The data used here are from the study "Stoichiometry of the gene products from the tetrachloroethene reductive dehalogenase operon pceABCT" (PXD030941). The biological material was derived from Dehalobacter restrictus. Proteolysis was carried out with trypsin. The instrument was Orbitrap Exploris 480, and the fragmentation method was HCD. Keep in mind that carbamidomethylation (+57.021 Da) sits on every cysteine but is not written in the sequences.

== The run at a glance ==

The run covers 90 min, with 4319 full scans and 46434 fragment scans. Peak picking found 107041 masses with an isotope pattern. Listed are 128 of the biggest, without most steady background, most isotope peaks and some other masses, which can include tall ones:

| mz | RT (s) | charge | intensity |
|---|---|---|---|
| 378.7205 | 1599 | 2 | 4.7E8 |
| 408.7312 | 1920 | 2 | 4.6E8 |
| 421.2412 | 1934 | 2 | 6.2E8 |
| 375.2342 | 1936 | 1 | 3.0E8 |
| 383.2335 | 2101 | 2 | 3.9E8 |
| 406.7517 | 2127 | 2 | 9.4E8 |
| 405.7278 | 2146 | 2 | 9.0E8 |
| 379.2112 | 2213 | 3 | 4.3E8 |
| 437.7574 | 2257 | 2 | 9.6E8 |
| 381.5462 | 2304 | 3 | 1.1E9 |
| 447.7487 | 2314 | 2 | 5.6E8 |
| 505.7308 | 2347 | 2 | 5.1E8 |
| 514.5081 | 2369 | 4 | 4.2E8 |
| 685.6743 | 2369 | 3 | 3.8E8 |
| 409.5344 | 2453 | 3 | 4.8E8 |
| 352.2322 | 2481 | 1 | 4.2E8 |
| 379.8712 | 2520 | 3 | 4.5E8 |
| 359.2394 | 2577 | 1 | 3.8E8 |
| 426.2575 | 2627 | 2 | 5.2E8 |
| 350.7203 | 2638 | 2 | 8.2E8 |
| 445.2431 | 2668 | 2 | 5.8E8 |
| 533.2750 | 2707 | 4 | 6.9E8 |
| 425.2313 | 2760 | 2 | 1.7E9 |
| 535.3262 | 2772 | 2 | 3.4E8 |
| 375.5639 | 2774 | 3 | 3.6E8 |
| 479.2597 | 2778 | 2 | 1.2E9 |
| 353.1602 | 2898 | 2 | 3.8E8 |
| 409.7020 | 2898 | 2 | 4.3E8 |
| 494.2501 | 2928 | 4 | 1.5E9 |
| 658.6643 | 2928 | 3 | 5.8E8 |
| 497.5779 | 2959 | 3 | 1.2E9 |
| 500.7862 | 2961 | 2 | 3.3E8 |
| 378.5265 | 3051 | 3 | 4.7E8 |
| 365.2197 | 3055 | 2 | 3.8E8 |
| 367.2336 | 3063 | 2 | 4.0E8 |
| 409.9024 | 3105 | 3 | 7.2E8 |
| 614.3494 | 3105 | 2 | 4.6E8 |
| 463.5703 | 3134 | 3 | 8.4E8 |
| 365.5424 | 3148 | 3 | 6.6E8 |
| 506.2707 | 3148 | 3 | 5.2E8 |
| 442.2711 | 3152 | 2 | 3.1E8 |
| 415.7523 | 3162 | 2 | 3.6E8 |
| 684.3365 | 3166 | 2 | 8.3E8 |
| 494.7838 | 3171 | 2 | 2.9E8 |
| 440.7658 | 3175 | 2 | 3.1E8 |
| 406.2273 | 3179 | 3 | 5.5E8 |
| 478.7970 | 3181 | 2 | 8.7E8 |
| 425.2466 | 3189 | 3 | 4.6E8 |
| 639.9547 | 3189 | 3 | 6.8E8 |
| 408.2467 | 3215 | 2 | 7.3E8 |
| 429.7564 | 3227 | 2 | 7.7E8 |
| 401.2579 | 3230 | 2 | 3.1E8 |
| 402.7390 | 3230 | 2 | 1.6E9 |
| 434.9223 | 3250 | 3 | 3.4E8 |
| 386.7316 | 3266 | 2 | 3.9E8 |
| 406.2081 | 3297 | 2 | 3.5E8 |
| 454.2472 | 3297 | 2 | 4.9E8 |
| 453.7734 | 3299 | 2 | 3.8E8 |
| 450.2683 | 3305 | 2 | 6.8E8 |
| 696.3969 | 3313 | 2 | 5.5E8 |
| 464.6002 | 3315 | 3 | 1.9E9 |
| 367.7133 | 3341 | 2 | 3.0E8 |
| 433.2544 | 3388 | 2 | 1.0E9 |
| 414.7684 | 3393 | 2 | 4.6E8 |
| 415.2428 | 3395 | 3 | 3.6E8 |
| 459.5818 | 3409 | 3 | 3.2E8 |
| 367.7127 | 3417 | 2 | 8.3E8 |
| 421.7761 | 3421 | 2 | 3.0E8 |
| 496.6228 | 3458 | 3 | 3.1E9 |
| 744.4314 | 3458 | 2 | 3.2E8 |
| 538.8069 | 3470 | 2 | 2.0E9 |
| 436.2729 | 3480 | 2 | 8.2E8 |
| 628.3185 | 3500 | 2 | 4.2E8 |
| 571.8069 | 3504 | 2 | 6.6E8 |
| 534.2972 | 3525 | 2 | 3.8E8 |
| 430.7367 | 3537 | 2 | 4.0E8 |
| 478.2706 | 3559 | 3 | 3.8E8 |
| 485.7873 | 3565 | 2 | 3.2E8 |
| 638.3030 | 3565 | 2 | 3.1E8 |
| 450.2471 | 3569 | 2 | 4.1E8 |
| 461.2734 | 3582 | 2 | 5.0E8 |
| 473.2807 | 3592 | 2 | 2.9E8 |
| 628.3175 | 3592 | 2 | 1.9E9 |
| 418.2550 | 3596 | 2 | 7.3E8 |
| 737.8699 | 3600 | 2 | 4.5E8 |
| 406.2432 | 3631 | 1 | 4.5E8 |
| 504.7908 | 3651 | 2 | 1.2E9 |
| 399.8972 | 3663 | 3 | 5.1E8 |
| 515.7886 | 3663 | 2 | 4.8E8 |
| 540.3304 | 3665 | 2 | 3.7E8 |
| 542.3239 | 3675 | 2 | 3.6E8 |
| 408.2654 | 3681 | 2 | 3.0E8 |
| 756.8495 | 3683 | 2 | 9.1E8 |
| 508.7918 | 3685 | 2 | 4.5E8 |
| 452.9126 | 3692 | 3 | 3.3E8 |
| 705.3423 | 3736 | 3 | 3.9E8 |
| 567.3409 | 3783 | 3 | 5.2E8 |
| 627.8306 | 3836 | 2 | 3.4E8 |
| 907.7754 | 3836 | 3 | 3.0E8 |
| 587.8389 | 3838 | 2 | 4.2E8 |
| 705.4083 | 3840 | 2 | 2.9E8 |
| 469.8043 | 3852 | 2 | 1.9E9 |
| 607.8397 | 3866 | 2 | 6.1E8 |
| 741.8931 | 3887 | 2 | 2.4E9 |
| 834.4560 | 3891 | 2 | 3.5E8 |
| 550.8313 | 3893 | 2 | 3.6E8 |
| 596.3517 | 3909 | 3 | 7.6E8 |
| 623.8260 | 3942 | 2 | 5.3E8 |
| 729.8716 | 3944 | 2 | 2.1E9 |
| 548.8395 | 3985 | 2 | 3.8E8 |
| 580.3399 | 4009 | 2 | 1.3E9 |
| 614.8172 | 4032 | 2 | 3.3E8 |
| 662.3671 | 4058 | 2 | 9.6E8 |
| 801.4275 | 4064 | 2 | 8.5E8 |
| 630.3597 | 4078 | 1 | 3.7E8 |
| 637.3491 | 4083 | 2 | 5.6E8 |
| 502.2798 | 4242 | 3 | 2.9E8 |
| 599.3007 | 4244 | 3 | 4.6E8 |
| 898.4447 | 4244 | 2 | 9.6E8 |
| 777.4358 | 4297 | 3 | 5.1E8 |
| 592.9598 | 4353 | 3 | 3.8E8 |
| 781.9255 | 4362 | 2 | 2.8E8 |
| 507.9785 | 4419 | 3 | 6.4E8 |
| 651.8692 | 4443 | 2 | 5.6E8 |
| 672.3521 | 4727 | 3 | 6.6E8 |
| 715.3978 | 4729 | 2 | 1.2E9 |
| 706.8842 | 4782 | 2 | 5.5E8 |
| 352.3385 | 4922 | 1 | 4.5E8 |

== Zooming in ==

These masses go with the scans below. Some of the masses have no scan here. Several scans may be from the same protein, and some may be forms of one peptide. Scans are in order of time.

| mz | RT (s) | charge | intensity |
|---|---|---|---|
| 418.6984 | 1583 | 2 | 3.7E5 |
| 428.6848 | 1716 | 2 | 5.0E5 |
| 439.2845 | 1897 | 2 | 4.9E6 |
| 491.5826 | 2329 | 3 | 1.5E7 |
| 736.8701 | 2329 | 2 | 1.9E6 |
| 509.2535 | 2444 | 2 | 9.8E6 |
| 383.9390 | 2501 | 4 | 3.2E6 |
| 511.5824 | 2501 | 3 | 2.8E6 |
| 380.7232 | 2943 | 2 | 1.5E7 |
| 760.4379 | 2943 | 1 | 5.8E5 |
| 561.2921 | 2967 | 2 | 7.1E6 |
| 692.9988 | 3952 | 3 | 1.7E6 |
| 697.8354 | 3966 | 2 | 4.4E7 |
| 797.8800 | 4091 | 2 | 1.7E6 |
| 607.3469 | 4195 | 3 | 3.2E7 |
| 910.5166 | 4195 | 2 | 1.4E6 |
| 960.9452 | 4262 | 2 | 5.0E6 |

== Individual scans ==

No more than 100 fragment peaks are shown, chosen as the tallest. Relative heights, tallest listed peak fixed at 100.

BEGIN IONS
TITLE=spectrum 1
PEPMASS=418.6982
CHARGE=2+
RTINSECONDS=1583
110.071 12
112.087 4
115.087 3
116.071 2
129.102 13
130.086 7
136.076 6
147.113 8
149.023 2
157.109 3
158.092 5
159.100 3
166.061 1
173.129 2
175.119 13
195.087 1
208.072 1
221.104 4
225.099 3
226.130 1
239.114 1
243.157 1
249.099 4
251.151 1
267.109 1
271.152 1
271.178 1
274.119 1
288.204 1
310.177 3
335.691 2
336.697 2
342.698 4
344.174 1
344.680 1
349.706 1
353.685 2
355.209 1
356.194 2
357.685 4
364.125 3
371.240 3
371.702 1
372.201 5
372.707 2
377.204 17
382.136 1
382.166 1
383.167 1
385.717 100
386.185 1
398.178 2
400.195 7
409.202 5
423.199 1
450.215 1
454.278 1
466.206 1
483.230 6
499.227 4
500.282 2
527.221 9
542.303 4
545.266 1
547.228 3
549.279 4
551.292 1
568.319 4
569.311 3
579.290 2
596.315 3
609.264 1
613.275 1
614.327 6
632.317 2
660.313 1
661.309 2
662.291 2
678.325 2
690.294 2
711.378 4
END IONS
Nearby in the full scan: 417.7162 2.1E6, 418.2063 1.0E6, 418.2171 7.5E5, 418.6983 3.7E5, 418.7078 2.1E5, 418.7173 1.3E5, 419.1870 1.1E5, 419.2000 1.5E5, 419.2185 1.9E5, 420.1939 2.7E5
ID: no peptide assigned

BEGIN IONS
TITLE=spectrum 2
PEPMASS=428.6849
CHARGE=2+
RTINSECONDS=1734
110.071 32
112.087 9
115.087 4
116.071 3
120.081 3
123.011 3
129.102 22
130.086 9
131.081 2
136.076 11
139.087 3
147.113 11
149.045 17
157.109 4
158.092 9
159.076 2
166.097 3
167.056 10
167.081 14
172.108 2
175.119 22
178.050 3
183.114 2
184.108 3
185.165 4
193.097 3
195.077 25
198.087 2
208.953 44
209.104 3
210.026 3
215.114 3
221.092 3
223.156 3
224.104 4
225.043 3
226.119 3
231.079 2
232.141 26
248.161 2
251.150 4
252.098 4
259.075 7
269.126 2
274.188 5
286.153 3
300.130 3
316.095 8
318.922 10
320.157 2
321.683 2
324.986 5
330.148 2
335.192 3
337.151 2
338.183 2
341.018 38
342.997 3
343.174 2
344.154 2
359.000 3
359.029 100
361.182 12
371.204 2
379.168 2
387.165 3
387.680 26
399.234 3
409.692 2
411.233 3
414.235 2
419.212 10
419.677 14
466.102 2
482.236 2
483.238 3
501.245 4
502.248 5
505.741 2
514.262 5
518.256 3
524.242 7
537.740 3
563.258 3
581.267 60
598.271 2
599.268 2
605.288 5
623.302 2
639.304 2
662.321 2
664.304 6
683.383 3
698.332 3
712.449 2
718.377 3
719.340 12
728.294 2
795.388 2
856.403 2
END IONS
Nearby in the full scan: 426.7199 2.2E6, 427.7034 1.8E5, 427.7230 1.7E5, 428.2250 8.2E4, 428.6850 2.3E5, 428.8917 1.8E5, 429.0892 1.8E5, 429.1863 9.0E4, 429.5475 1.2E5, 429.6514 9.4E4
ID: QM(+15.99)GYEGR
Confidence in the match: 99%
Lower-ranked matches: none
Identified fragments:
| m/z | ion |
|---|---|
| 112.087 | immonium R-NH3 |
| 136.076 | immonium Y |
| 157.109 | y1-H2O |
| 158.092 | y1-NH3 |
| 175.119 | y1 |
| 215.114 | y2-NH3 |
| 232.141 | y2 |
| 259.075 | b2-NH3 |
| 269.126 | b3-CH4SO |
| 316.095 | b3-NH3 |
| 343.174 | y3-H2O |
| 344.154 | y3-NH3 |
| 361.182 | y3 |
| 419.677 | p-H2O++ |
| 524.242 | y4 |
| 563.258 | y5-H2O |
| 581.267 | y5 |
| 664.304 | y6-CH4SO |
| 728.294 | y6 |

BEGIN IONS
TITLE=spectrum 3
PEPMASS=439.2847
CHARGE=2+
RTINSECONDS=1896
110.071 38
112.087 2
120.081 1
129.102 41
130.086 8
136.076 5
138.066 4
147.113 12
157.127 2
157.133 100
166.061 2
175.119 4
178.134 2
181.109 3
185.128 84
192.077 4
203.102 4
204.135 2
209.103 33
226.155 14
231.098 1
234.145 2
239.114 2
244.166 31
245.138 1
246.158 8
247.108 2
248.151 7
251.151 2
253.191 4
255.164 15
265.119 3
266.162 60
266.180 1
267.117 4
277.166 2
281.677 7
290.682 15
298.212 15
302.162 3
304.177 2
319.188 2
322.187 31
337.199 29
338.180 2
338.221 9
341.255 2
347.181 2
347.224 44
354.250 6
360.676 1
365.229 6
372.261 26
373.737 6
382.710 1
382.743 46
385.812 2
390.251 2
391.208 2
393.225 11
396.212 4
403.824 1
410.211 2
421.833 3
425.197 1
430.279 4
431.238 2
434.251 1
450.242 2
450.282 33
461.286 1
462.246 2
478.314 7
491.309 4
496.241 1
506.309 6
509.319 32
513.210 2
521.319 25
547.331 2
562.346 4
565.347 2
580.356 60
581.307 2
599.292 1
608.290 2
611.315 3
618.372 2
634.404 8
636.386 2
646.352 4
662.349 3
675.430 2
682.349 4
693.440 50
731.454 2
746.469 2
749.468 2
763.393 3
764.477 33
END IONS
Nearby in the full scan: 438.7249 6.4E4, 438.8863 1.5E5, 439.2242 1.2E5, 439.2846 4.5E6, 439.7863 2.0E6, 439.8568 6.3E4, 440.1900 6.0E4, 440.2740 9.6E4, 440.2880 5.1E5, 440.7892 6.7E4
ID: LALAHKPK
Confidence in the match: 99%
Lower-ranked matches: none
Protein: Serine hydroxymethyltransferase (glyA, A0A857DN11)
Identified fragments:
| m/z | ion |
|---|---|
| 110.071 | immonium H |
| 129.102 | y1-H2O |
| 130.086 | y1-NH3 |
| 147.113 | y1 |
| 157.133 | a2 |
| 181.109 | int AH-CO |
| 185.128 | b2 |
| 209.103 | int AH |
| 226.155 | y2-H2O |
| 244.166 | y2 |
| 255.164 | y4++ |
| 266.162 | int HK |
| 290.682 | y5++ |
| 298.212 | b3 |
| 322.187 | int LAH |
| 337.199 | int AHK |
| 347.224 | y6++ |
| 354.250 | y3-H2O |
| 372.261 | y3 |
| 382.743 | y7++ |
| 393.225 | int ALAH |
| 430.279 | p-H2O++ |
| 434.251 | int AHKP |
| 450.282 | int LAHK |
| 478.314 | a5 |
| 491.309 | y4-H2O |
| 506.309 | b5 |
| 509.319 | y4 |
| 580.356 | y5 |
| 634.404 | b6 |
| 693.440 | y6 |
| 731.454 | b7 |
| 764.477 | y7 |

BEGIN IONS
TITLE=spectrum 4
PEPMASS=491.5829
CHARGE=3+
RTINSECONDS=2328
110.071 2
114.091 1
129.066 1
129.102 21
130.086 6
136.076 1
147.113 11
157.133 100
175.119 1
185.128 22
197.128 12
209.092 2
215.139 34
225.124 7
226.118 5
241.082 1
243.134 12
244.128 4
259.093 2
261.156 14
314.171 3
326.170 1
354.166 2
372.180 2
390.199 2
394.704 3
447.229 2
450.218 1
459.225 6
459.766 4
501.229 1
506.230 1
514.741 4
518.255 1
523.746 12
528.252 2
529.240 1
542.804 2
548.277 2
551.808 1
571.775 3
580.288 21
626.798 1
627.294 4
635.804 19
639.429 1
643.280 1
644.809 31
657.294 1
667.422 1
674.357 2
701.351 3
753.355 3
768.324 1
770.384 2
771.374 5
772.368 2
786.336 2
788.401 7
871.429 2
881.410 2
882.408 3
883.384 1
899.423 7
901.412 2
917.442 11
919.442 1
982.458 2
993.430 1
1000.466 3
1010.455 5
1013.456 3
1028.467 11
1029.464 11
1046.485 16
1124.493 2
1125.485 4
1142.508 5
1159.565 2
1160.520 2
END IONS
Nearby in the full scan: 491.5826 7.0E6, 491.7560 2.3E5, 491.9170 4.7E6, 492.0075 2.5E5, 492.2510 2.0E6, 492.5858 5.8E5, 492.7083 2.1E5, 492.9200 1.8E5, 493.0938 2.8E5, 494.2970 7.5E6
ID: AIELEENRQENK
Confidence in the match: 99%
Lower-ranked matches: none
Protein: Serine hydroxymethyltransferase (glyA, A0A857DN11)
Identified fragments:
| m/z | ion |
|---|---|
| 129.102 | y1-H2O |
| 130.086 | y1-NH3 |
| 147.113 | y1 |
| 157.133 | a2 |
| 185.128 | b2 |
| 215.139 | int IE-CO |
| 225.124 | int IE-H2O |
| 241.082 | int EE-H2O |
| 243.134 | int IE |
| 244.128 | y2-NH3 |
| 259.093 | int EE |
| 261.156 | y2 |
| 314.171 | b3 |
| 390.199 | y3 |
| 394.704 | y6++ |
| 450.218 | y7-H2O++ |
| 459.225 | y7++ |
| 501.229 | y4-NH3 |
| 514.741 | y8-H2O++ |
| 518.255 | y4 |
| 523.746 | y8++ |
| 528.252 | int ENRQ |
| 571.775 | y9-NH3++ |
| 580.288 | y9++ |
| 635.804 | y10-H2O++ |
| 644.809 | y10++ |
| 674.357 | y5 |
| 701.351 | y11++ |
| 770.384 | y6-H2O |
| 771.374 | y6-NH3 |
| 788.401 | y6 |
| 917.442 | y7 |
| 1028.467 | y8-H2O |
| 1029.464 | y8-NH3 |
| 1046.485 | y8 |
| 1159.565 | y9 |

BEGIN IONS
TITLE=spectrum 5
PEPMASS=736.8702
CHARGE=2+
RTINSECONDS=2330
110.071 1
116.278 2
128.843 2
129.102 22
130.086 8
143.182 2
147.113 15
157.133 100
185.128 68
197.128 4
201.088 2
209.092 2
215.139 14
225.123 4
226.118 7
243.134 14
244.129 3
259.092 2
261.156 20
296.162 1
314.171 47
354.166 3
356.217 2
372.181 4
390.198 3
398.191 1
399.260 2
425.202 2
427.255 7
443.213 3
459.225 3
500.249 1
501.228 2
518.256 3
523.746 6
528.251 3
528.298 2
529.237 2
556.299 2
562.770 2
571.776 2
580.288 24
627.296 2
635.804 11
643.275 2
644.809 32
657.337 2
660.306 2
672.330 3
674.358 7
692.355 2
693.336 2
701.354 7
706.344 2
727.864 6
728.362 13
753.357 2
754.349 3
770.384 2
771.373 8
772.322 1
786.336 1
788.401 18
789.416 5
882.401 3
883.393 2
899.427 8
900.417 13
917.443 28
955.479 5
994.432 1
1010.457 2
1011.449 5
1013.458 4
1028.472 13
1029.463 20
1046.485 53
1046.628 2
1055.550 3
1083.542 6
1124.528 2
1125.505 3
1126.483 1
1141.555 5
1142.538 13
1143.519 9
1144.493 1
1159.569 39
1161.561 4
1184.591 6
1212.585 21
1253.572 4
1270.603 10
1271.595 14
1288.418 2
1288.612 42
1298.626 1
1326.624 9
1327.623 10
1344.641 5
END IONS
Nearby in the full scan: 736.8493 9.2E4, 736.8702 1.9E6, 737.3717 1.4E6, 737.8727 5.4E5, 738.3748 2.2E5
Same neutral mass as scan 4, in a different charge state and at about the same time. Shared peaks include scan 4's y7, y7++, y8, y8++, y9, y9++, y10++ and y11++.
ID: AIELEENRQENK
Confidence in the match: 99%
Lower-ranked matches: none
Protein: Serine hydroxymethyltransferase (glyA, A0A857DN11)
Identified fragments:
| m/z | ion |
|---|---|
| 129.102 | y1-H2O |
| 130.086 | y1-NH3 |
| 147.113 | y1 |
| 157.133 | a2 |
| 185.128 | b2 |
| 215.139 | int IE-CO |
| 225.123 | int IE-H2O |
| 243.134 | int IE |
| 244.129 | y2-NH3 |
| 259.092 | int EE |
| 261.156 | y2 |
| 296.162 | b3-H2O |
| 314.171 | b3 |
| 356.217 | int IEL |
| 390.198 | y3 |
| 399.260 | a4 |
| 427.255 | b4 |
| 459.225 | y7++ |
| 500.249 | y4-H2O |
| 501.228 | y4-NH3 |
| 518.256 | y4 |
| 523.746 | y8++ |
| 528.251 | int ENRQ |
| 528.298 | a5 |
| 529.237 | int EENR |
| 556.299 | b5 |
| 571.776 | y9-NH3++ |
| 580.288 | y9++ |
| 635.804 | y10-H2O++ |
| 644.809 | y10++ |
| 657.337 | y5-NH3 |
| 674.358 | y5 |
| 701.354 | y11++ |
| 727.864 | p-H2O++ |
| 728.362 | p-NH3++ |
| 770.384 | y6-H2O |
| 771.373 | y6-NH3 |
| 788.401 | y6 |
| 899.427 | y7-H2O |
| 900.417 | y7-NH3 |
| 917.443 | y7 |
| 955.479 | b8 |
| 1028.472 | y8-H2O |
| 1029.463 | y8-NH3 |
| 1046.485 | y8 |
| 1055.550 | a9 |
| 1083.542 | b9 |
| 1141.555 | y9-H2O |
| 1142.538 | y9-NH3 |
| 1159.569 | y9 |
| 1184.591 | a10 |
| 1212.585 | b10 |
| 1270.603 | y10-H2O |
| 1271.595 | y10-NH3 |
| 1288.612 | y10 |
| 1298.626 | a11 |
| 1326.624 | b11 |
| 1327.623 | b11 isotope |

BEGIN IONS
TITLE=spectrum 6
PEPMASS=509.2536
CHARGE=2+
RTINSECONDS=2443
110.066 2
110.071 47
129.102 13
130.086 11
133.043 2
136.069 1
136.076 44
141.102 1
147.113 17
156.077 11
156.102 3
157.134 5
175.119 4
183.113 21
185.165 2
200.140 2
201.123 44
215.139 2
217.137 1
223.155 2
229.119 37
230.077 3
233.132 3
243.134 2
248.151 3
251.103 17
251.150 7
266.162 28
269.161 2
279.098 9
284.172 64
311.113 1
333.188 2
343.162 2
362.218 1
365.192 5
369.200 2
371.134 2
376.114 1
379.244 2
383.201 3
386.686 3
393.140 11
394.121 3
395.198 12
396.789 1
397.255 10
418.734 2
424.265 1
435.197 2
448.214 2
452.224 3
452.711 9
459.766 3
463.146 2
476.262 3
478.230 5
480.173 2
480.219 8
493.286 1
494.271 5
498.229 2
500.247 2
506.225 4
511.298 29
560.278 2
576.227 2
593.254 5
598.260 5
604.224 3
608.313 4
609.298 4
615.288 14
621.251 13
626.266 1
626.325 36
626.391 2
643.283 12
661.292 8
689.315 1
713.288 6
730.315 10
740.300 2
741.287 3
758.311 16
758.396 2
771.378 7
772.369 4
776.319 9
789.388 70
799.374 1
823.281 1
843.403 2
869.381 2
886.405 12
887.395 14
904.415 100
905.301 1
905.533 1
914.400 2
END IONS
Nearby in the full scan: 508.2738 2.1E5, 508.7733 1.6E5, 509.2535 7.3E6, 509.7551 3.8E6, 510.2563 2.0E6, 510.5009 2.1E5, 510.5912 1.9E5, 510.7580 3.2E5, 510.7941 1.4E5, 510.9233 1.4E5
ID: IDYDNLHK
Confidence in the match: 99%
Lower-ranked matches: none
Protein: Serine hydroxymethyltransferase (glyA, A0A857DN11)
Identified fragments:
| m/z | ion |
|---|---|
| 110.071 | immonium H |
| 129.102 | y1-H2O |
| 130.086 | y1-NH3 |
| 136.076 | immonium Y |
| 147.113 | y1 |
| 201.123 | a2 |
| 223.155 | int LH-CO |
| 229.119 | b2 |
| 230.077 | int DN |
| 251.103 | int DY-CO |
| 251.150 | int LH |
| 266.162 | y2-H2O |
| 279.098 | int DY |
| 284.172 | y2 |
| 343.162 | int DNL |
| 365.192 | int NLH |
| 379.244 | y3-H2O |
| 386.686 | y6-NH3++ |
| 393.140 | int YDN |
| 394.121 | int DYD |
| 395.198 | y6++ |
| 397.255 | y3 |
| 452.711 | y7++ |
| 480.219 | int DNLH |
| 493.286 | y4-H2O |
| 494.271 | y4-NH3 |
| 500.247 | p-H2O++ |
| 506.225 | int YDNL |
| 511.298 | y4 |
| 593.254 | a5 |
| 604.224 | b5-NH3 |
| 608.313 | y5-H2O |
| 609.298 | y5-NH3 |
| 621.251 | b5 |
| 626.325 | y5 |
| 771.378 | y6-H2O |
| 772.369 | y6-NH3 |
| 789.388 | y6 |
| 886.405 | y7-H2O |
| 887.395 | y7-NH3 |
| 904.415 | y7 |

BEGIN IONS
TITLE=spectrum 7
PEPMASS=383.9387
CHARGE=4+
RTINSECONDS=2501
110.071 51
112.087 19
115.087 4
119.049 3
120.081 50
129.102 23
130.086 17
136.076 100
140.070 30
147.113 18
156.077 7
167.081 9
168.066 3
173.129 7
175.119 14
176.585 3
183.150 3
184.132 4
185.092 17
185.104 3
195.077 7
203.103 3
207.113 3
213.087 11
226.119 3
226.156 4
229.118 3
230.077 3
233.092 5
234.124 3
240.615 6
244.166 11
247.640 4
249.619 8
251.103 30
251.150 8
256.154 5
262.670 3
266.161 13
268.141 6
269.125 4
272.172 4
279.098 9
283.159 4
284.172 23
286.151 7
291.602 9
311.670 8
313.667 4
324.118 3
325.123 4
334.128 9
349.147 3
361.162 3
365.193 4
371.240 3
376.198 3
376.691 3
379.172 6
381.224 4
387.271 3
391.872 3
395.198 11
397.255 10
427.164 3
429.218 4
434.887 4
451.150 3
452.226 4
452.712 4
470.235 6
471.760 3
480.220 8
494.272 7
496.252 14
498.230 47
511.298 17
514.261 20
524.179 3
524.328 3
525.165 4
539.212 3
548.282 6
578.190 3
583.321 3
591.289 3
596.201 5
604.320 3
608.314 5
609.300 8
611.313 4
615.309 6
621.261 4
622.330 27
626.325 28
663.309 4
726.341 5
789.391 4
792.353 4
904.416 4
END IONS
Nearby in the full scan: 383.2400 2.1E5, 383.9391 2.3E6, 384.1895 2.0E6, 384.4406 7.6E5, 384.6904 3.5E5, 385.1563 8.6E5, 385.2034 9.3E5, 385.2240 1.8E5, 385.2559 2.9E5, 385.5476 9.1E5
Relative to scan 6, this peptide measures about 515.23 Da heavier. Recurring here: that scan's y2, y3, y4, y5, y6, y6++, y7 and y7++.
ID: ETERIDYDNLHK
Confidence in the match: 99%
Lower-ranked matches: none
Protein: Serine hydroxymethyltransferase (glyA, A0A857DN11)
Identified fragments:
| m/z | ion |
|---|---|
| 110.071 | immonium H |
| 112.087 | immonium R-NH3 |
| 129.102 | y1-H2O |
| 130.086 | y1-NH3 |
| 136.076 | immonium Y |
| 147.113 | y1 |
| 203.103 | a2 |
| 213.087 | b2-H2O |
| 229.118 | int ID |
| 230.077 | int DN |
| 247.640 | y4-NH3++ |
| 249.619 | b4-H2O++ |
| 251.103 | int DY-CO |
| 251.150 | int LH |
| 256.154 | y4++ |
| 266.161 | y2-H2O |
| 268.141 | int ER-H2O |
| 279.098 | int DY |
| 284.172 | y2 |
| 286.151 | int ER |
| 313.667 | y5++ |
| 365.193 | int NLH |
| 391.872 | y9+++ |
| 395.198 | y6++ |
| 397.255 | y3 |
| 434.887 | y10+++ |
| 452.712 | y7++ |
| 480.220 | int DNLH |
| 494.272 | y4-NH3 |
| 498.230 | b4-H2O |
| 511.298 | y4 |
| 514.261 | int ERID |
| 548.282 | int RIDY |
| 608.314 | y5-H2O |
| 609.300 | y5-NH3 |
| 611.313 | b5-H2O |
| 626.325 | y5 |
| 726.341 | b6-H2O |
| 789.391 | y6 |
| 904.416 | y7 |

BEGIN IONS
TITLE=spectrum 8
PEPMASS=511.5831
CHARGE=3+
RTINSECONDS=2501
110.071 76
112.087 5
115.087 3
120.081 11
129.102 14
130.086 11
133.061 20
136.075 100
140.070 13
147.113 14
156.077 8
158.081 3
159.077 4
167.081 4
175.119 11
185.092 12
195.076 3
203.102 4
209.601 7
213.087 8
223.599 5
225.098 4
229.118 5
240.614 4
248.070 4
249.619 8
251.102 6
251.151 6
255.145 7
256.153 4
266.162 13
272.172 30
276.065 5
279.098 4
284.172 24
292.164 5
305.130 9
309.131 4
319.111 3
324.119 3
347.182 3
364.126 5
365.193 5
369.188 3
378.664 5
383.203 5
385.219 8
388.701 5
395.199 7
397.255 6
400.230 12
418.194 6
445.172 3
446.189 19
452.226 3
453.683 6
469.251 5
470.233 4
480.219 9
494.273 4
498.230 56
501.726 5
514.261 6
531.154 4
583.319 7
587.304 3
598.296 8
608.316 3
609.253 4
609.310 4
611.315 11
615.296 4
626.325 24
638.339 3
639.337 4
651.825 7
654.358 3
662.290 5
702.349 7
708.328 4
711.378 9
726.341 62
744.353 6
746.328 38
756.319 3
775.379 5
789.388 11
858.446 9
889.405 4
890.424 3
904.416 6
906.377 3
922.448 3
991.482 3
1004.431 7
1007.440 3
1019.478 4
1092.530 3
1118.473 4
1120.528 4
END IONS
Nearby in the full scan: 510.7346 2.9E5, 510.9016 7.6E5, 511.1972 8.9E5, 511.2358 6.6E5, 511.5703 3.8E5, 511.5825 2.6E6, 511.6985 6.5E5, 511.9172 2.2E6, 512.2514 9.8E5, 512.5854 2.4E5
Same neutral mass as scan 7, in a different charge state and at about the same time. Recurring here: that scan's y1, y2, y3, y4++, y5, y6, y6++ and y7.
ID: ETERIDYDNLHK
Confidence in the match: 99%
Lower-ranked matches: none
Protein: Serine hydroxymethyltransferase (glyA, A0A857DN11)
Identified fragments:
| m/z | ion |
|---|---|
| 110.071 | immonium H |
| 112.087 | immonium R-NH3 |
| 129.102 | y1-H2O |
| 130.086 | y1-NH3 |
| 136.075 | immonium Y |
| 147.113 | y1 |
| 203.102 | a2 |
| 213.087 | b2-H2O |
| 229.118 | int ID |
| 249.619 | b4-H2O++ |
| 251.102 | int DY-CO |
| 251.151 | int LH |
| 256.153 | y4++ |
| 266.162 | y2-H2O |
| 279.098 | int DY |
| 284.172 | y2 |
| 365.193 | int NLH |
| 385.219 | int RID |
| 395.199 | y6++ |
| 397.255 | y3 |
| 480.219 | int DNLH |
| 494.273 | y4-NH3 |
| 498.230 | b4-H2O |
| 514.261 | int ERID |
| 587.304 | y9++ |
| 608.316 | y5-H2O |
| 611.315 | b5-H2O |
| 626.325 | y5 |
| 651.825 | y10++ |
| 702.349 | y11++ |
| 726.341 | b6-H2O |
| 744.353 | b6 |
| 789.388 | y6 |
| 889.405 | b7-H2O |
| 904.416 | y7 |
| 1004.431 | b8-H2O |
| 1118.473 | b9-H2O |
Likely co-fragmented peptide: HGNHYFIEM(+15.99)NPR (3+), giving y1 175.119, y2 272.172, b3 309.131, b4 446.189, b5 609.253, y5 662.290, b6 756.319, y6 775.379, y7 922.448

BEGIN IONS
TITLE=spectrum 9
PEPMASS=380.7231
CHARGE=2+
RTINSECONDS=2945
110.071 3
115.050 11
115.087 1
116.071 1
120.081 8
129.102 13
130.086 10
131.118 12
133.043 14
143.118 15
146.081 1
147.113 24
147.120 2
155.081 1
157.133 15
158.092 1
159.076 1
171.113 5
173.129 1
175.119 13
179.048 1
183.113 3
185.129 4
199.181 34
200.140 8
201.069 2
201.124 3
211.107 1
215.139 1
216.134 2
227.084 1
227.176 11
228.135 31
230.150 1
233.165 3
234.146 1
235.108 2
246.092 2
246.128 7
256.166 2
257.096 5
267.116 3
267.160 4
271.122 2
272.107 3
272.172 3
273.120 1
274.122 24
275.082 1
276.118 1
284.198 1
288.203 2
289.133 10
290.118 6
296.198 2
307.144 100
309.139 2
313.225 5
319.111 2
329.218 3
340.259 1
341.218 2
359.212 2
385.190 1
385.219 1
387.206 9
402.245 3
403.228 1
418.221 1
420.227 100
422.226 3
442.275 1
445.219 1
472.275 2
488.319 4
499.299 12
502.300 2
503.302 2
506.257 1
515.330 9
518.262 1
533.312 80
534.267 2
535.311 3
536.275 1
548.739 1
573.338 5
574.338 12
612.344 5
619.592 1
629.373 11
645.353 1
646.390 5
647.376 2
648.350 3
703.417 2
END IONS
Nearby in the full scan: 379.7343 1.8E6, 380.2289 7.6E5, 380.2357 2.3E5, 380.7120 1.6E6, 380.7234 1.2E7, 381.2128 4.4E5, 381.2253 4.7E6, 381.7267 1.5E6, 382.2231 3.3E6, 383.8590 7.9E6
ID: GGLILCK
Confidence in the match: 99%
Lower-ranked matches: none
Protein: Serine hydroxymethyltransferase (glyA, A0A857DN11)
Identified fragments:
| m/z | ion |
|---|---|
| 115.050 | b2 |
| 129.102 | y1-H2O |
| 130.086 | y1-NH3 |
| 133.043 | immonium C(cam) |
| 143.118 | int GL-CO |
| 147.113 | y1 |
| 171.113 | int GL |
| 199.181 | int LI-CO |
| 200.140 | a3 |
| 227.176 | int LI |
| 228.135 | b3 |
| 246.128 | int LC-CO |
| 267.160 | y4++ |
| 274.122 | int LC |
| 284.198 | int GLI |
| 289.133 | y2-H2O |
| 290.118 | y2-NH3 |
| 307.144 | y2 |
| 313.225 | a4 |
| 340.259 | int LIL |
| 341.218 | b4 |
| 387.206 | int ILC |
| 420.227 | y3 |
| 533.312 | y4 |
| 629.373 | y5-NH3 |
| 646.390 | y5 |
| 703.417 | y6 |

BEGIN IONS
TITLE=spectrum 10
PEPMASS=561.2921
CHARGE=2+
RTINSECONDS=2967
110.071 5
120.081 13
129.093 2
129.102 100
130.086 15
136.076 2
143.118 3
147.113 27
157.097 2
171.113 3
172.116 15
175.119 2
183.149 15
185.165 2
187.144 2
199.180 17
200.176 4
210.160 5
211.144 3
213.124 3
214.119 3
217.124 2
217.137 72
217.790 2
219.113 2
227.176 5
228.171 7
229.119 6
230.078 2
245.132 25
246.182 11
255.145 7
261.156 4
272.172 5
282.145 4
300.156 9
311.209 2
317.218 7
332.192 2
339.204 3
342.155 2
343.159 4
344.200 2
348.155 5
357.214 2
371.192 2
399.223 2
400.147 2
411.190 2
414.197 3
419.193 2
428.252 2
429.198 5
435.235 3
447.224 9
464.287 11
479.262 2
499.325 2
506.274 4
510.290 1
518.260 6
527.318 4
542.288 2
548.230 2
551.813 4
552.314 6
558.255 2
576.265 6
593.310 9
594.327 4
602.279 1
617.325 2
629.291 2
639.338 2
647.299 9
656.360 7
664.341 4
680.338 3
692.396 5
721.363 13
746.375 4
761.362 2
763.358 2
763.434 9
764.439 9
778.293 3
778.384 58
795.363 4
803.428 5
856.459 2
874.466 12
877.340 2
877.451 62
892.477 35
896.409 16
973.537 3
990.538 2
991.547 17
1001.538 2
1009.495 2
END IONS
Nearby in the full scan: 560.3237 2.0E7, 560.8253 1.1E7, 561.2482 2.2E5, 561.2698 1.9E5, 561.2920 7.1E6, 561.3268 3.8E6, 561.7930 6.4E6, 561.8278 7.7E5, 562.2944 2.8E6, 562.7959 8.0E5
ID: MIVGGASAYPR
Confidence in the match: 99%
Lower-ranked matches: none
Protein: Serine hydroxymethyltransferase (glyA, A0A857DN11)
Identified fragments:
| m/z | ion |
|---|---|
| 136.076 | immonium Y |
| 175.119 | y1 |
| 214.119 | int VGG |
| 217.137 | a2 |
| 245.132 | b2 |
| 255.145 | y2-NH3 |
| 272.172 | y2 |
| 344.200 | b3 |
| 419.193 | int SAYP |
| 435.235 | y3 |
| 506.274 | y4 |
| 593.310 | y5 |
| 664.341 | y6 |
| 721.363 | y7 |
| 761.362 | y8-NH3 |
| 778.384 | y8 |
| 877.451 | y9 |
| 990.538 | y10 |
Likely co-fragmented peptide: KVEAVEFAVK (2+), giving y1 147.113, b2 228.171, y2 246.182, y3 317.218, b3 357.214, b4 428.252, y4 464.287, b5 527.318, b6 656.360, y6 692.396, y7 763.434, b7 803.428, b8 874.466, y8 892.477, b9 973.537, y9 991.547

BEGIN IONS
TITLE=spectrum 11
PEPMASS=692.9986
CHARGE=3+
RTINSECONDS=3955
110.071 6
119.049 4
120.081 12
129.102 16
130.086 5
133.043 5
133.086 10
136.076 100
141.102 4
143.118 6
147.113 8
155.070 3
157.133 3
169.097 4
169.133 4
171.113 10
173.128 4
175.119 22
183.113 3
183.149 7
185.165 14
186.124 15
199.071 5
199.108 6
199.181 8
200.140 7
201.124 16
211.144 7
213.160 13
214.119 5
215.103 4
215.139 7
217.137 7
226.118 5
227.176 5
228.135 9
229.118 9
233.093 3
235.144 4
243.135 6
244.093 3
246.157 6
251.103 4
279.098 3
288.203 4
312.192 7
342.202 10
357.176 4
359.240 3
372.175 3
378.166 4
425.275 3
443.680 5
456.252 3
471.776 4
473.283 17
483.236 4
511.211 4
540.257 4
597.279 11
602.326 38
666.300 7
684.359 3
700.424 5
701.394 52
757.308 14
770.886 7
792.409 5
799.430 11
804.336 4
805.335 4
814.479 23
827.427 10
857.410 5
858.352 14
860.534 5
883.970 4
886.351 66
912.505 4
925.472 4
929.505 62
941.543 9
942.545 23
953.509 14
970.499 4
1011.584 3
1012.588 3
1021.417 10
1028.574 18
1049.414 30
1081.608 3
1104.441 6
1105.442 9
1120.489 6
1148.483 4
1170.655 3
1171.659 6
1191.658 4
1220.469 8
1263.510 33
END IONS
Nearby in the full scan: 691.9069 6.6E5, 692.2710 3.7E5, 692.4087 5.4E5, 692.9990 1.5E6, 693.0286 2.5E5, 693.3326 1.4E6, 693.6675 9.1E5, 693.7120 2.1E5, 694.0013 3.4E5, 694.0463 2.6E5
ID: RYYGGCEYVDIVENLAR
Confidence in the match: 99%
Lower-ranked matches: none
Protein: Serine hydroxymethyltransferase (glyA, A0A857DN11)
Identified fragments:
| m/z | ion |
|---|---|
| 133.043 | immonium C(cam) |
| 136.076 | immonium Y |
| 175.119 | y1 |
| 185.165 | int IV-CO |
| 200.140 | int NL-CO |
| 201.124 | int DI-CO |
| 213.160 | int IV |
| 215.103 | int VD |
| 228.135 | int NL |
| 229.118 | int DI |
| 244.093 | int EN |
| 246.157 | y2 |
| 342.202 | int IVE |
| 357.176 | int ENL |
| 359.240 | y3 |
| 378.166 | int YVD |
| 443.680 | b7++ |
| 456.252 | y4-NH3 |
| 473.283 | y4 |
| 483.236 | b3 |
| 540.257 | b4 |
| 597.279 | b5 |
| 602.326 | y5 |
| 701.394 | y6 |
| 757.308 | b6 |
| 814.479 | y7 |
| 858.352 | a7 |
| 886.351 | b7 |
| 929.505 | y8 |
| 1021.417 | a8 |
| 1028.574 | y9 |
| 1049.414 | b8 |
| 1120.489 | a9 |
| 1148.483 | b9 |
| 1263.510 | b10 |

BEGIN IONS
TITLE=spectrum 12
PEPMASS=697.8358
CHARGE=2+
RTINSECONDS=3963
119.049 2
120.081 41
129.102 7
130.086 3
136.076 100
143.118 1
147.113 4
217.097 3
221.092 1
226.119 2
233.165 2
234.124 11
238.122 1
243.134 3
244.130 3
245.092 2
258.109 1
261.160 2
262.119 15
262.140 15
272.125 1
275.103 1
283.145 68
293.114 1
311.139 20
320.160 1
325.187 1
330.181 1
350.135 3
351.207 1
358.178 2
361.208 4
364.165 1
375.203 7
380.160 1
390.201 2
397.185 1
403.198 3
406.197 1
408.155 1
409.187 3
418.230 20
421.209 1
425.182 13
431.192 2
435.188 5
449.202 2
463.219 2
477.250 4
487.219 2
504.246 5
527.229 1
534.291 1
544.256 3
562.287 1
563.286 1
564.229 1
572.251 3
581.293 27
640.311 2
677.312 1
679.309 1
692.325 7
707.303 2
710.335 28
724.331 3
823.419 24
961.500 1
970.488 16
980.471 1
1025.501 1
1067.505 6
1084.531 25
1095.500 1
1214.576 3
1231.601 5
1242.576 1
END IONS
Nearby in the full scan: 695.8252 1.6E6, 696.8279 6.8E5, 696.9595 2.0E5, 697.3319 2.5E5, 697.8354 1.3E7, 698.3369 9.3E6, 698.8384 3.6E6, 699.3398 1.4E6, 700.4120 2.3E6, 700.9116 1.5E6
ID: YFNFIEYGVDK
Confidence in the match: 99%
Lower-ranked matches: none
Protein: Serine hydroxymethyltransferase (glyA, A0A857DN11)
Identified fragments:
| m/z | ion |
|---|---|
| 120.081 | immonium F |
| 129.102 | y1-H2O |
| 130.086 | y1-NH3 |
| 136.076 | immonium Y |
| 147.113 | y1 |
| 221.092 | int YG |
| 233.165 | int FI-CO |
| 234.124 | int FN-CO |
| 243.134 | int IE |
| 244.130 | y2-H2O |
| 261.160 | int FI |
| 262.119 | int FN |
| 262.140 | y2 |
| 272.125 | int GVD |
| 275.103 | int EY-H2O |
| 283.145 | a2 |
| 293.114 | int EY |
| 311.139 | b2 |
| 320.160 | int YGV |
| 350.135 | int EYG |
| 361.208 | y3 |
| 375.203 | int NFI |
| 390.201 | int FIE |
| 397.185 | a3 |
| 406.197 | int IEY |
| 408.155 | b3-NH3 |
| 409.187 | int FNF |
| 418.230 | y4 |
| 425.182 | b3 |
| 435.188 | int YGVD |
| 449.202 | int EYGV |
| 463.219 | int IEYG |
| 504.246 | int NFIE |
| 544.256 | a4 |
| 563.286 | y5-H2O |
| 572.251 | b4 |
| 581.293 | y5 |
| 692.325 | y6-H2O |
| 710.335 | y6 |
| 823.419 | y7 |
| 970.488 | y8 |
| 1067.505 | y9-NH3 |
| 1084.531 | y9 |
| 1214.576 | y10-NH3 |
| 1231.601 | y10 |

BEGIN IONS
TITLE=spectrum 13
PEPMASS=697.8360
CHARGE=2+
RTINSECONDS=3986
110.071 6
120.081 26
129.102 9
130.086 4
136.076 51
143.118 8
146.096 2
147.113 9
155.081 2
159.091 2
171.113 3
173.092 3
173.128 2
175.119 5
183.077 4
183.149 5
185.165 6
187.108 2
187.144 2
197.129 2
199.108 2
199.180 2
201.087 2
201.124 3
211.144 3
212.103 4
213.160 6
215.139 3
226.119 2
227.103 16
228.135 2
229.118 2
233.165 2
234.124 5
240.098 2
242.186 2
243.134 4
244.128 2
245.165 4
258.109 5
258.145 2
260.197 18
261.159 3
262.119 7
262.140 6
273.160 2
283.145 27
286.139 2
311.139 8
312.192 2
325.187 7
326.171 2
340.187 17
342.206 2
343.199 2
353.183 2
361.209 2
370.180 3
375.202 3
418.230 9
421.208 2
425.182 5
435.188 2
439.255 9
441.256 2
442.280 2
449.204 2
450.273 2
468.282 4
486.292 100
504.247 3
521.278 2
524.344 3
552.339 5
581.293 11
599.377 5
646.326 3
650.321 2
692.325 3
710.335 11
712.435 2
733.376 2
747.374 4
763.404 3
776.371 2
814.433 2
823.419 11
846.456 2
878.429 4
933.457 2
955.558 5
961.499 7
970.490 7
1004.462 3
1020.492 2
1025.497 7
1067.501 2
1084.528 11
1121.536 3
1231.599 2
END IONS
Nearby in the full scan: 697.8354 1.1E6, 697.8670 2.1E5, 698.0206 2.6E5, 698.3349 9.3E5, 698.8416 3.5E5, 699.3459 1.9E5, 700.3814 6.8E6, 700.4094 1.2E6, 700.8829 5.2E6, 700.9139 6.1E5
Same precursor as scan 12 and at about the same time. The peaks in common include that scan's y3, y4, y5, y6, y7, y8, y9 and y10.
ID: YFNFIEYGVDK
Confidence in the match: 99%
Lower-ranked matches: none
Protein: Serine hydroxymethyltransferase (glyA, A0A857DN11)
Identified fragments:
| m/z | ion |
|---|---|
| 120.081 | immonium F |
| 129.102 | y1-H2O |
| 130.086 | y1-NH3 |
| 136.076 | immonium Y |
| 147.113 | y1 |
| 244.128 | y2-H2O |
| 262.140 | y2 |
| 283.145 | a2 |
| 311.139 | b2 |
| 343.199 | y3-H2O |
| 361.209 | y3 |
| 375.202 | int NFI |
| 418.230 | y4 |
| 425.182 | b3 |
| 435.188 | int YGVD |
| 449.204 | int EYGV |
| 504.247 | int NFIE |
| 581.293 | y5 |
| 692.325 | y6-H2O |
| 710.335 | y6 |
| 823.419 | y7 |
| 970.490 | y8 |
| 1067.501 | y9-NH3 |
| 1084.528 | y9 |
| 1231.599 | y10 |
Likely co-fragmented peptide: EAGIFDLEM(+15.99)LNK (2+), giving b2 201.087, b3 258.109, y4 521.278, y5 650.321, y6 763.404, y7 878.429, y8 1025.497

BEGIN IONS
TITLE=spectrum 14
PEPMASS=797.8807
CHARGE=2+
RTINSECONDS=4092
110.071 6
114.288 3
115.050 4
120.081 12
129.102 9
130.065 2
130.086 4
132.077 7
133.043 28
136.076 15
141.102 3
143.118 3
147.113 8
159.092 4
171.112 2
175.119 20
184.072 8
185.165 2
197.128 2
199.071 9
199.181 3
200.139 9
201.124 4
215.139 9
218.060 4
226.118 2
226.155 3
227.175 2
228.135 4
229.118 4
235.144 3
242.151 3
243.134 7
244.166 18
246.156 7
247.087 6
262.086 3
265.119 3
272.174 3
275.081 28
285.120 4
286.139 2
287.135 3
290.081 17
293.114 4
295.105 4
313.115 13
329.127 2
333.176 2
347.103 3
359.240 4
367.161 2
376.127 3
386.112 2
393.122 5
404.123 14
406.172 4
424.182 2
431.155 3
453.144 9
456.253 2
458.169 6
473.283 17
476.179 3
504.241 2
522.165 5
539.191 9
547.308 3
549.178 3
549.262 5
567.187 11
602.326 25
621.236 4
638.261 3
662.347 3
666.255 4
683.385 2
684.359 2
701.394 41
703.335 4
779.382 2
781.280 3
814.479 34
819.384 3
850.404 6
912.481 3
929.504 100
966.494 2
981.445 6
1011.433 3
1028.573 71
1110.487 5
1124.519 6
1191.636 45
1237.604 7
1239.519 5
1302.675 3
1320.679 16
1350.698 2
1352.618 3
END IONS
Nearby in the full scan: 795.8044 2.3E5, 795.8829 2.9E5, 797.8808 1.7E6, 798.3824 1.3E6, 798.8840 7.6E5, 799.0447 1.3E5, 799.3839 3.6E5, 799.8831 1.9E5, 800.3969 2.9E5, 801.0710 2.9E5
Relative to scan 11, the neutral mass is about 482.23 Da lighter. Recurring here: that scan's y2, y3, y4, y5, y6, y7, y8 and y9. Moved by the same mass: that scan's b5 to 115.050 (b2 here), b6 to 275.081 (b3 here), b7 to 404.123 (b4 here), b8 to 567.187 (b5 here), b9 to 666.255 (b6 here).
ID: GGCEYVDIVENLAR
Confidence in the match: 99%
Lower-ranked matches: none
Protein: Serine hydroxymethyltransferase (glyA, A0A857DN11)
Identified fragments:
| m/z | ion |
|---|---|
| 115.050 | b2 |
| 133.043 | immonium C(cam) |
| 136.076 | immonium Y |
| 175.119 | y1 |
| 200.139 | int NL-CO |
| 201.124 | int DI-CO |
| 218.060 | int GC |
| 228.135 | int NL |
| 229.118 | int DI |
| 246.156 | y2 |
| 247.087 | a3 |
| 262.086 | int CE-CO |
| 265.119 | int EY-CO |
| 275.081 | b3 |
| 290.081 | int CE |
| 293.114 | int EY |
| 347.103 | int GCE |
| 359.240 | y3 |
| 376.127 | a4 |
| 386.112 | b4-H2O |
| 404.123 | b4 |
| 453.144 | int CEY |
| 456.253 | y4-NH3 |
| 473.283 | y4 |
| 539.191 | a5 |
| 549.178 | b5-H2O |
| 567.187 | b5 |
| 602.326 | y5 |
| 638.261 | a6 |
| 666.255 | b6 |
| 683.385 | y6-H2O |
| 701.394 | y6 |
| 781.280 | b7 |
| 814.479 | y7 |
| 912.481 | y8-NH3 |
| 929.504 | y8 |
| 1028.573 | y9 |
| 1191.636 | y10 |
| 1302.675 | y11-H2O |
| 1320.679 | y11 |

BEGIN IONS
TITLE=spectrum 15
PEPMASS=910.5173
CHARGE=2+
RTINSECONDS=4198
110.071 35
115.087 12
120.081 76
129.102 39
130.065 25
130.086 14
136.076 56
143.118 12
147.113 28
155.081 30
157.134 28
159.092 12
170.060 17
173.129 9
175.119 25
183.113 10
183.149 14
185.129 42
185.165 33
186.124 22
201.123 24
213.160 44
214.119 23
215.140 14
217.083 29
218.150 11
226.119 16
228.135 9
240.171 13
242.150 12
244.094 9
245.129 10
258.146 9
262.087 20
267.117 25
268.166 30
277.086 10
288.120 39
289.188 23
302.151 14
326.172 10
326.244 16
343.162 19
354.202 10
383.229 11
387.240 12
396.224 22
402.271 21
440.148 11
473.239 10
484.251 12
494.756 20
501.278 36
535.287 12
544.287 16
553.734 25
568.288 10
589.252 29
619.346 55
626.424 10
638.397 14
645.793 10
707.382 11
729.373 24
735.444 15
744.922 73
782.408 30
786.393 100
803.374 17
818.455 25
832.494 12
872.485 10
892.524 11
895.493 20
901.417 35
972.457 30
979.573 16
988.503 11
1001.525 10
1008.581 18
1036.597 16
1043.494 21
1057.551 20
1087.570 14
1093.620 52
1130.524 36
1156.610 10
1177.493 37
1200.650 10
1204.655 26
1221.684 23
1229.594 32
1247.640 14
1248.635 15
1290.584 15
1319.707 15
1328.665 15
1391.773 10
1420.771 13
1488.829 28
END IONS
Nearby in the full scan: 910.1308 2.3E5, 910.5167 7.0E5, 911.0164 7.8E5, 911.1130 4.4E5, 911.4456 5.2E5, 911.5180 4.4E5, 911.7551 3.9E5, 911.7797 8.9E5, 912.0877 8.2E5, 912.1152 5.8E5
ID: AIFPGIQGGPLMHVIAAK
Confidence in the match: 99%
Lower-ranked matches: none
Protein: Serine hydroxymethyltransferase (glyA, A0A857DN11)
Identified fragments:
| m/z | ion |
|---|---|
| 110.071 | immonium H |
| 120.081 | immonium F |
| 129.102 | y1-H2O |
| 130.086 | y1-NH3 |
| 147.113 | y1 |
| 157.134 | a2 |
| 185.129 | b2 |
| 201.123 | y2-NH3 |
| 218.150 | y2 |
| 268.166 | int PGI |
| 289.188 | y3 |
| 302.151 | int FPG |
| 396.224 | int PGIQ |
| 402.271 | y4 |
| 638.397 | y6 |
| 744.922 | y15++ |
| 818.455 | y16++ |
| 979.573 | y9 |
| 1036.597 | y10 |
| 1093.620 | y11 |
| 1204.655 | y12-NH3 |
| 1221.684 | y12 |
| 1319.707 | b13 |
| 1391.773 | y14 |
| 1488.829 | y15 |

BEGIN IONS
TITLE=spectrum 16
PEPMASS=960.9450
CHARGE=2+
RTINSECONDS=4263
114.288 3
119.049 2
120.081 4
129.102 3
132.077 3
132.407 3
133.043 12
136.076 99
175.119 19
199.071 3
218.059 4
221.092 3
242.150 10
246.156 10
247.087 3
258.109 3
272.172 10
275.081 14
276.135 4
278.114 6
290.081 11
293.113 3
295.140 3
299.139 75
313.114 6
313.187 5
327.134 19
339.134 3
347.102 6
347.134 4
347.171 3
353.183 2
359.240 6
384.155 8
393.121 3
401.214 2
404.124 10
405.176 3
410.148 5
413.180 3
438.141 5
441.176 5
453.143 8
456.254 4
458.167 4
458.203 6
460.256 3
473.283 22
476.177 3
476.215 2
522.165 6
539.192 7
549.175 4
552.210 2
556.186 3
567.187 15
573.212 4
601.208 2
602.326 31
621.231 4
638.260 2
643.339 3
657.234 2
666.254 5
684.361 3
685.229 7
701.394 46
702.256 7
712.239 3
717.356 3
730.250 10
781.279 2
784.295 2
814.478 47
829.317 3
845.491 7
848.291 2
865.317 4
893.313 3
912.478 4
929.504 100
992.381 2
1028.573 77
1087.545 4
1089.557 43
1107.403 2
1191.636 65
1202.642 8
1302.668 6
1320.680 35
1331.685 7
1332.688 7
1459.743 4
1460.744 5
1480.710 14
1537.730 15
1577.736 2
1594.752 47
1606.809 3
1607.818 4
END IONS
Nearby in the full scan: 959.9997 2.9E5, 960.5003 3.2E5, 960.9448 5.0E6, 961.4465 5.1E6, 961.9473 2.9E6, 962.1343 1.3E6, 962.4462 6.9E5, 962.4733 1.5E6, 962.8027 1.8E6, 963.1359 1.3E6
Compared with scan 11, the neutral mass is about 156.10 Da lighter. Recurring here: that scan's y2, y3, y4, y5, y6, y7, y8 and y9. Moved by the same mass: that scan's b3 to 327.134 (b2 here), b4 to 384.155 (b3 here), b5 to 441.176 (b4 here), b6 to 601.208 (b5 here), b7 to 730.250 (b6 here).
ID: YYGGCEYVDIVENLAR
Confidence in the match: 99%
Lower-ranked matches: none
Protein: Serine hydroxymethyltransferase (glyA, A0A857DN11)
Identified fragments:
| m/z | ion |
|---|---|
| 133.043 | immonium C(cam) |
| 136.076 | immonium Y |
| 175.119 | y1 |
| 218.059 | int GC |
| 221.092 | int YG |
| 246.156 | y2 |
| 275.081 | int GGC |
| 278.114 | int YGG |
| 290.081 | int CE |
| 293.113 | int EY |
| 299.139 | a2 |
| 327.134 | b2 |
| 347.102 | int GCE |
| 359.240 | y3 |
| 384.155 | b3 |
| 404.124 | int GGCE |
| 413.180 | a4 |
| 438.141 | int YGGC |
| 441.176 | b4 |
| 453.143 | int CEY |
| 456.254 | y4-NH3 |
| 473.283 | y4 |
| 552.210 | int CEYV |
| 573.212 | a5 |
| 601.208 | b5 |
| 602.326 | y5 |
| 684.361 | y6-NH3 |
| 701.394 | y6 |
| 702.256 | a6 |
| 712.239 | b6-H2O |
| 730.250 | b6 |
| 814.478 | y7 |
| 865.317 | a7 |
| 893.313 | b7 |
| 912.478 | y8-NH3 |
| 929.504 | y8 |
| 992.381 | b8 |
| 1028.573 | y9 |
| 1107.403 | b9 |
| 1191.636 | y10 |
| 1302.668 | y11-H2O |
| 1320.680 | y11 |
| 1480.710 | y12 |
| 1537.730 | y13 |
| 1577.736 | y14-NH3 |
| 1594.752 | y14 |
Likely co-fragmented peptide: GALAFQEIPSYVLEEPR (2+), giving b3 242.150, y2 272.172, b4 313.187, y3 401.214, b5 460.256, y5 643.339, b7 717.356, y9 1089.557, y10 1202.642, y11 1331.685, y12 1459.743, y13 1606.809

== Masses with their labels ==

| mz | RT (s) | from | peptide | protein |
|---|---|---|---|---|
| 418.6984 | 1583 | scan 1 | unknown | - |
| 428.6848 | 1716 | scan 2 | QM(+15.99)GYEGR | - |
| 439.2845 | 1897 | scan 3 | LALAHKPK | glyA |
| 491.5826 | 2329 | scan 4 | AIELEENRQENK | glyA |
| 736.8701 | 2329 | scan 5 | AIELEENRQENK | glyA |
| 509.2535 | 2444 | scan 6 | IDYDNLHK | glyA |
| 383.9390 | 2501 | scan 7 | ETERIDYDNLHK | glyA |
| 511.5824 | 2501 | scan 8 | ETERIDYDNLHK | glyA |
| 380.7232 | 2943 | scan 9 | GGLILCK | glyA |
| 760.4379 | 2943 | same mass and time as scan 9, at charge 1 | GGLILCK | glyA |
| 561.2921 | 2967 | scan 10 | MIVGGASAYPR | glyA |
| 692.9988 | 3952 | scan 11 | RYYGGCEYVDIVENLAR | glyA |
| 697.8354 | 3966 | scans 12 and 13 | YFNFIEYGVDK | glyA |
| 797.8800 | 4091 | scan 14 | GGCEYVDIVENLAR | glyA |
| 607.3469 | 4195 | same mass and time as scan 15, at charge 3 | AIFPGIQGGPLMHVIAAK | glyA |
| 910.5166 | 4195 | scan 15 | AIFPGIQGGPLMHVIAAK | glyA |
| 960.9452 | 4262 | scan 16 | YYGGCEYVDIVENLAR | glyA |

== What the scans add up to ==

- Scans 3, 4, 5, 6, 7, 8, 9, 10, 11, 12, 13, 14, 15 and 16: 11 peptides of Serine hydroxymethyltransferase (glyA, A0A857DN11). These scans cover residues 18-29, 63-79, 139-180, 237-243 and 253-270 of its 415 residues.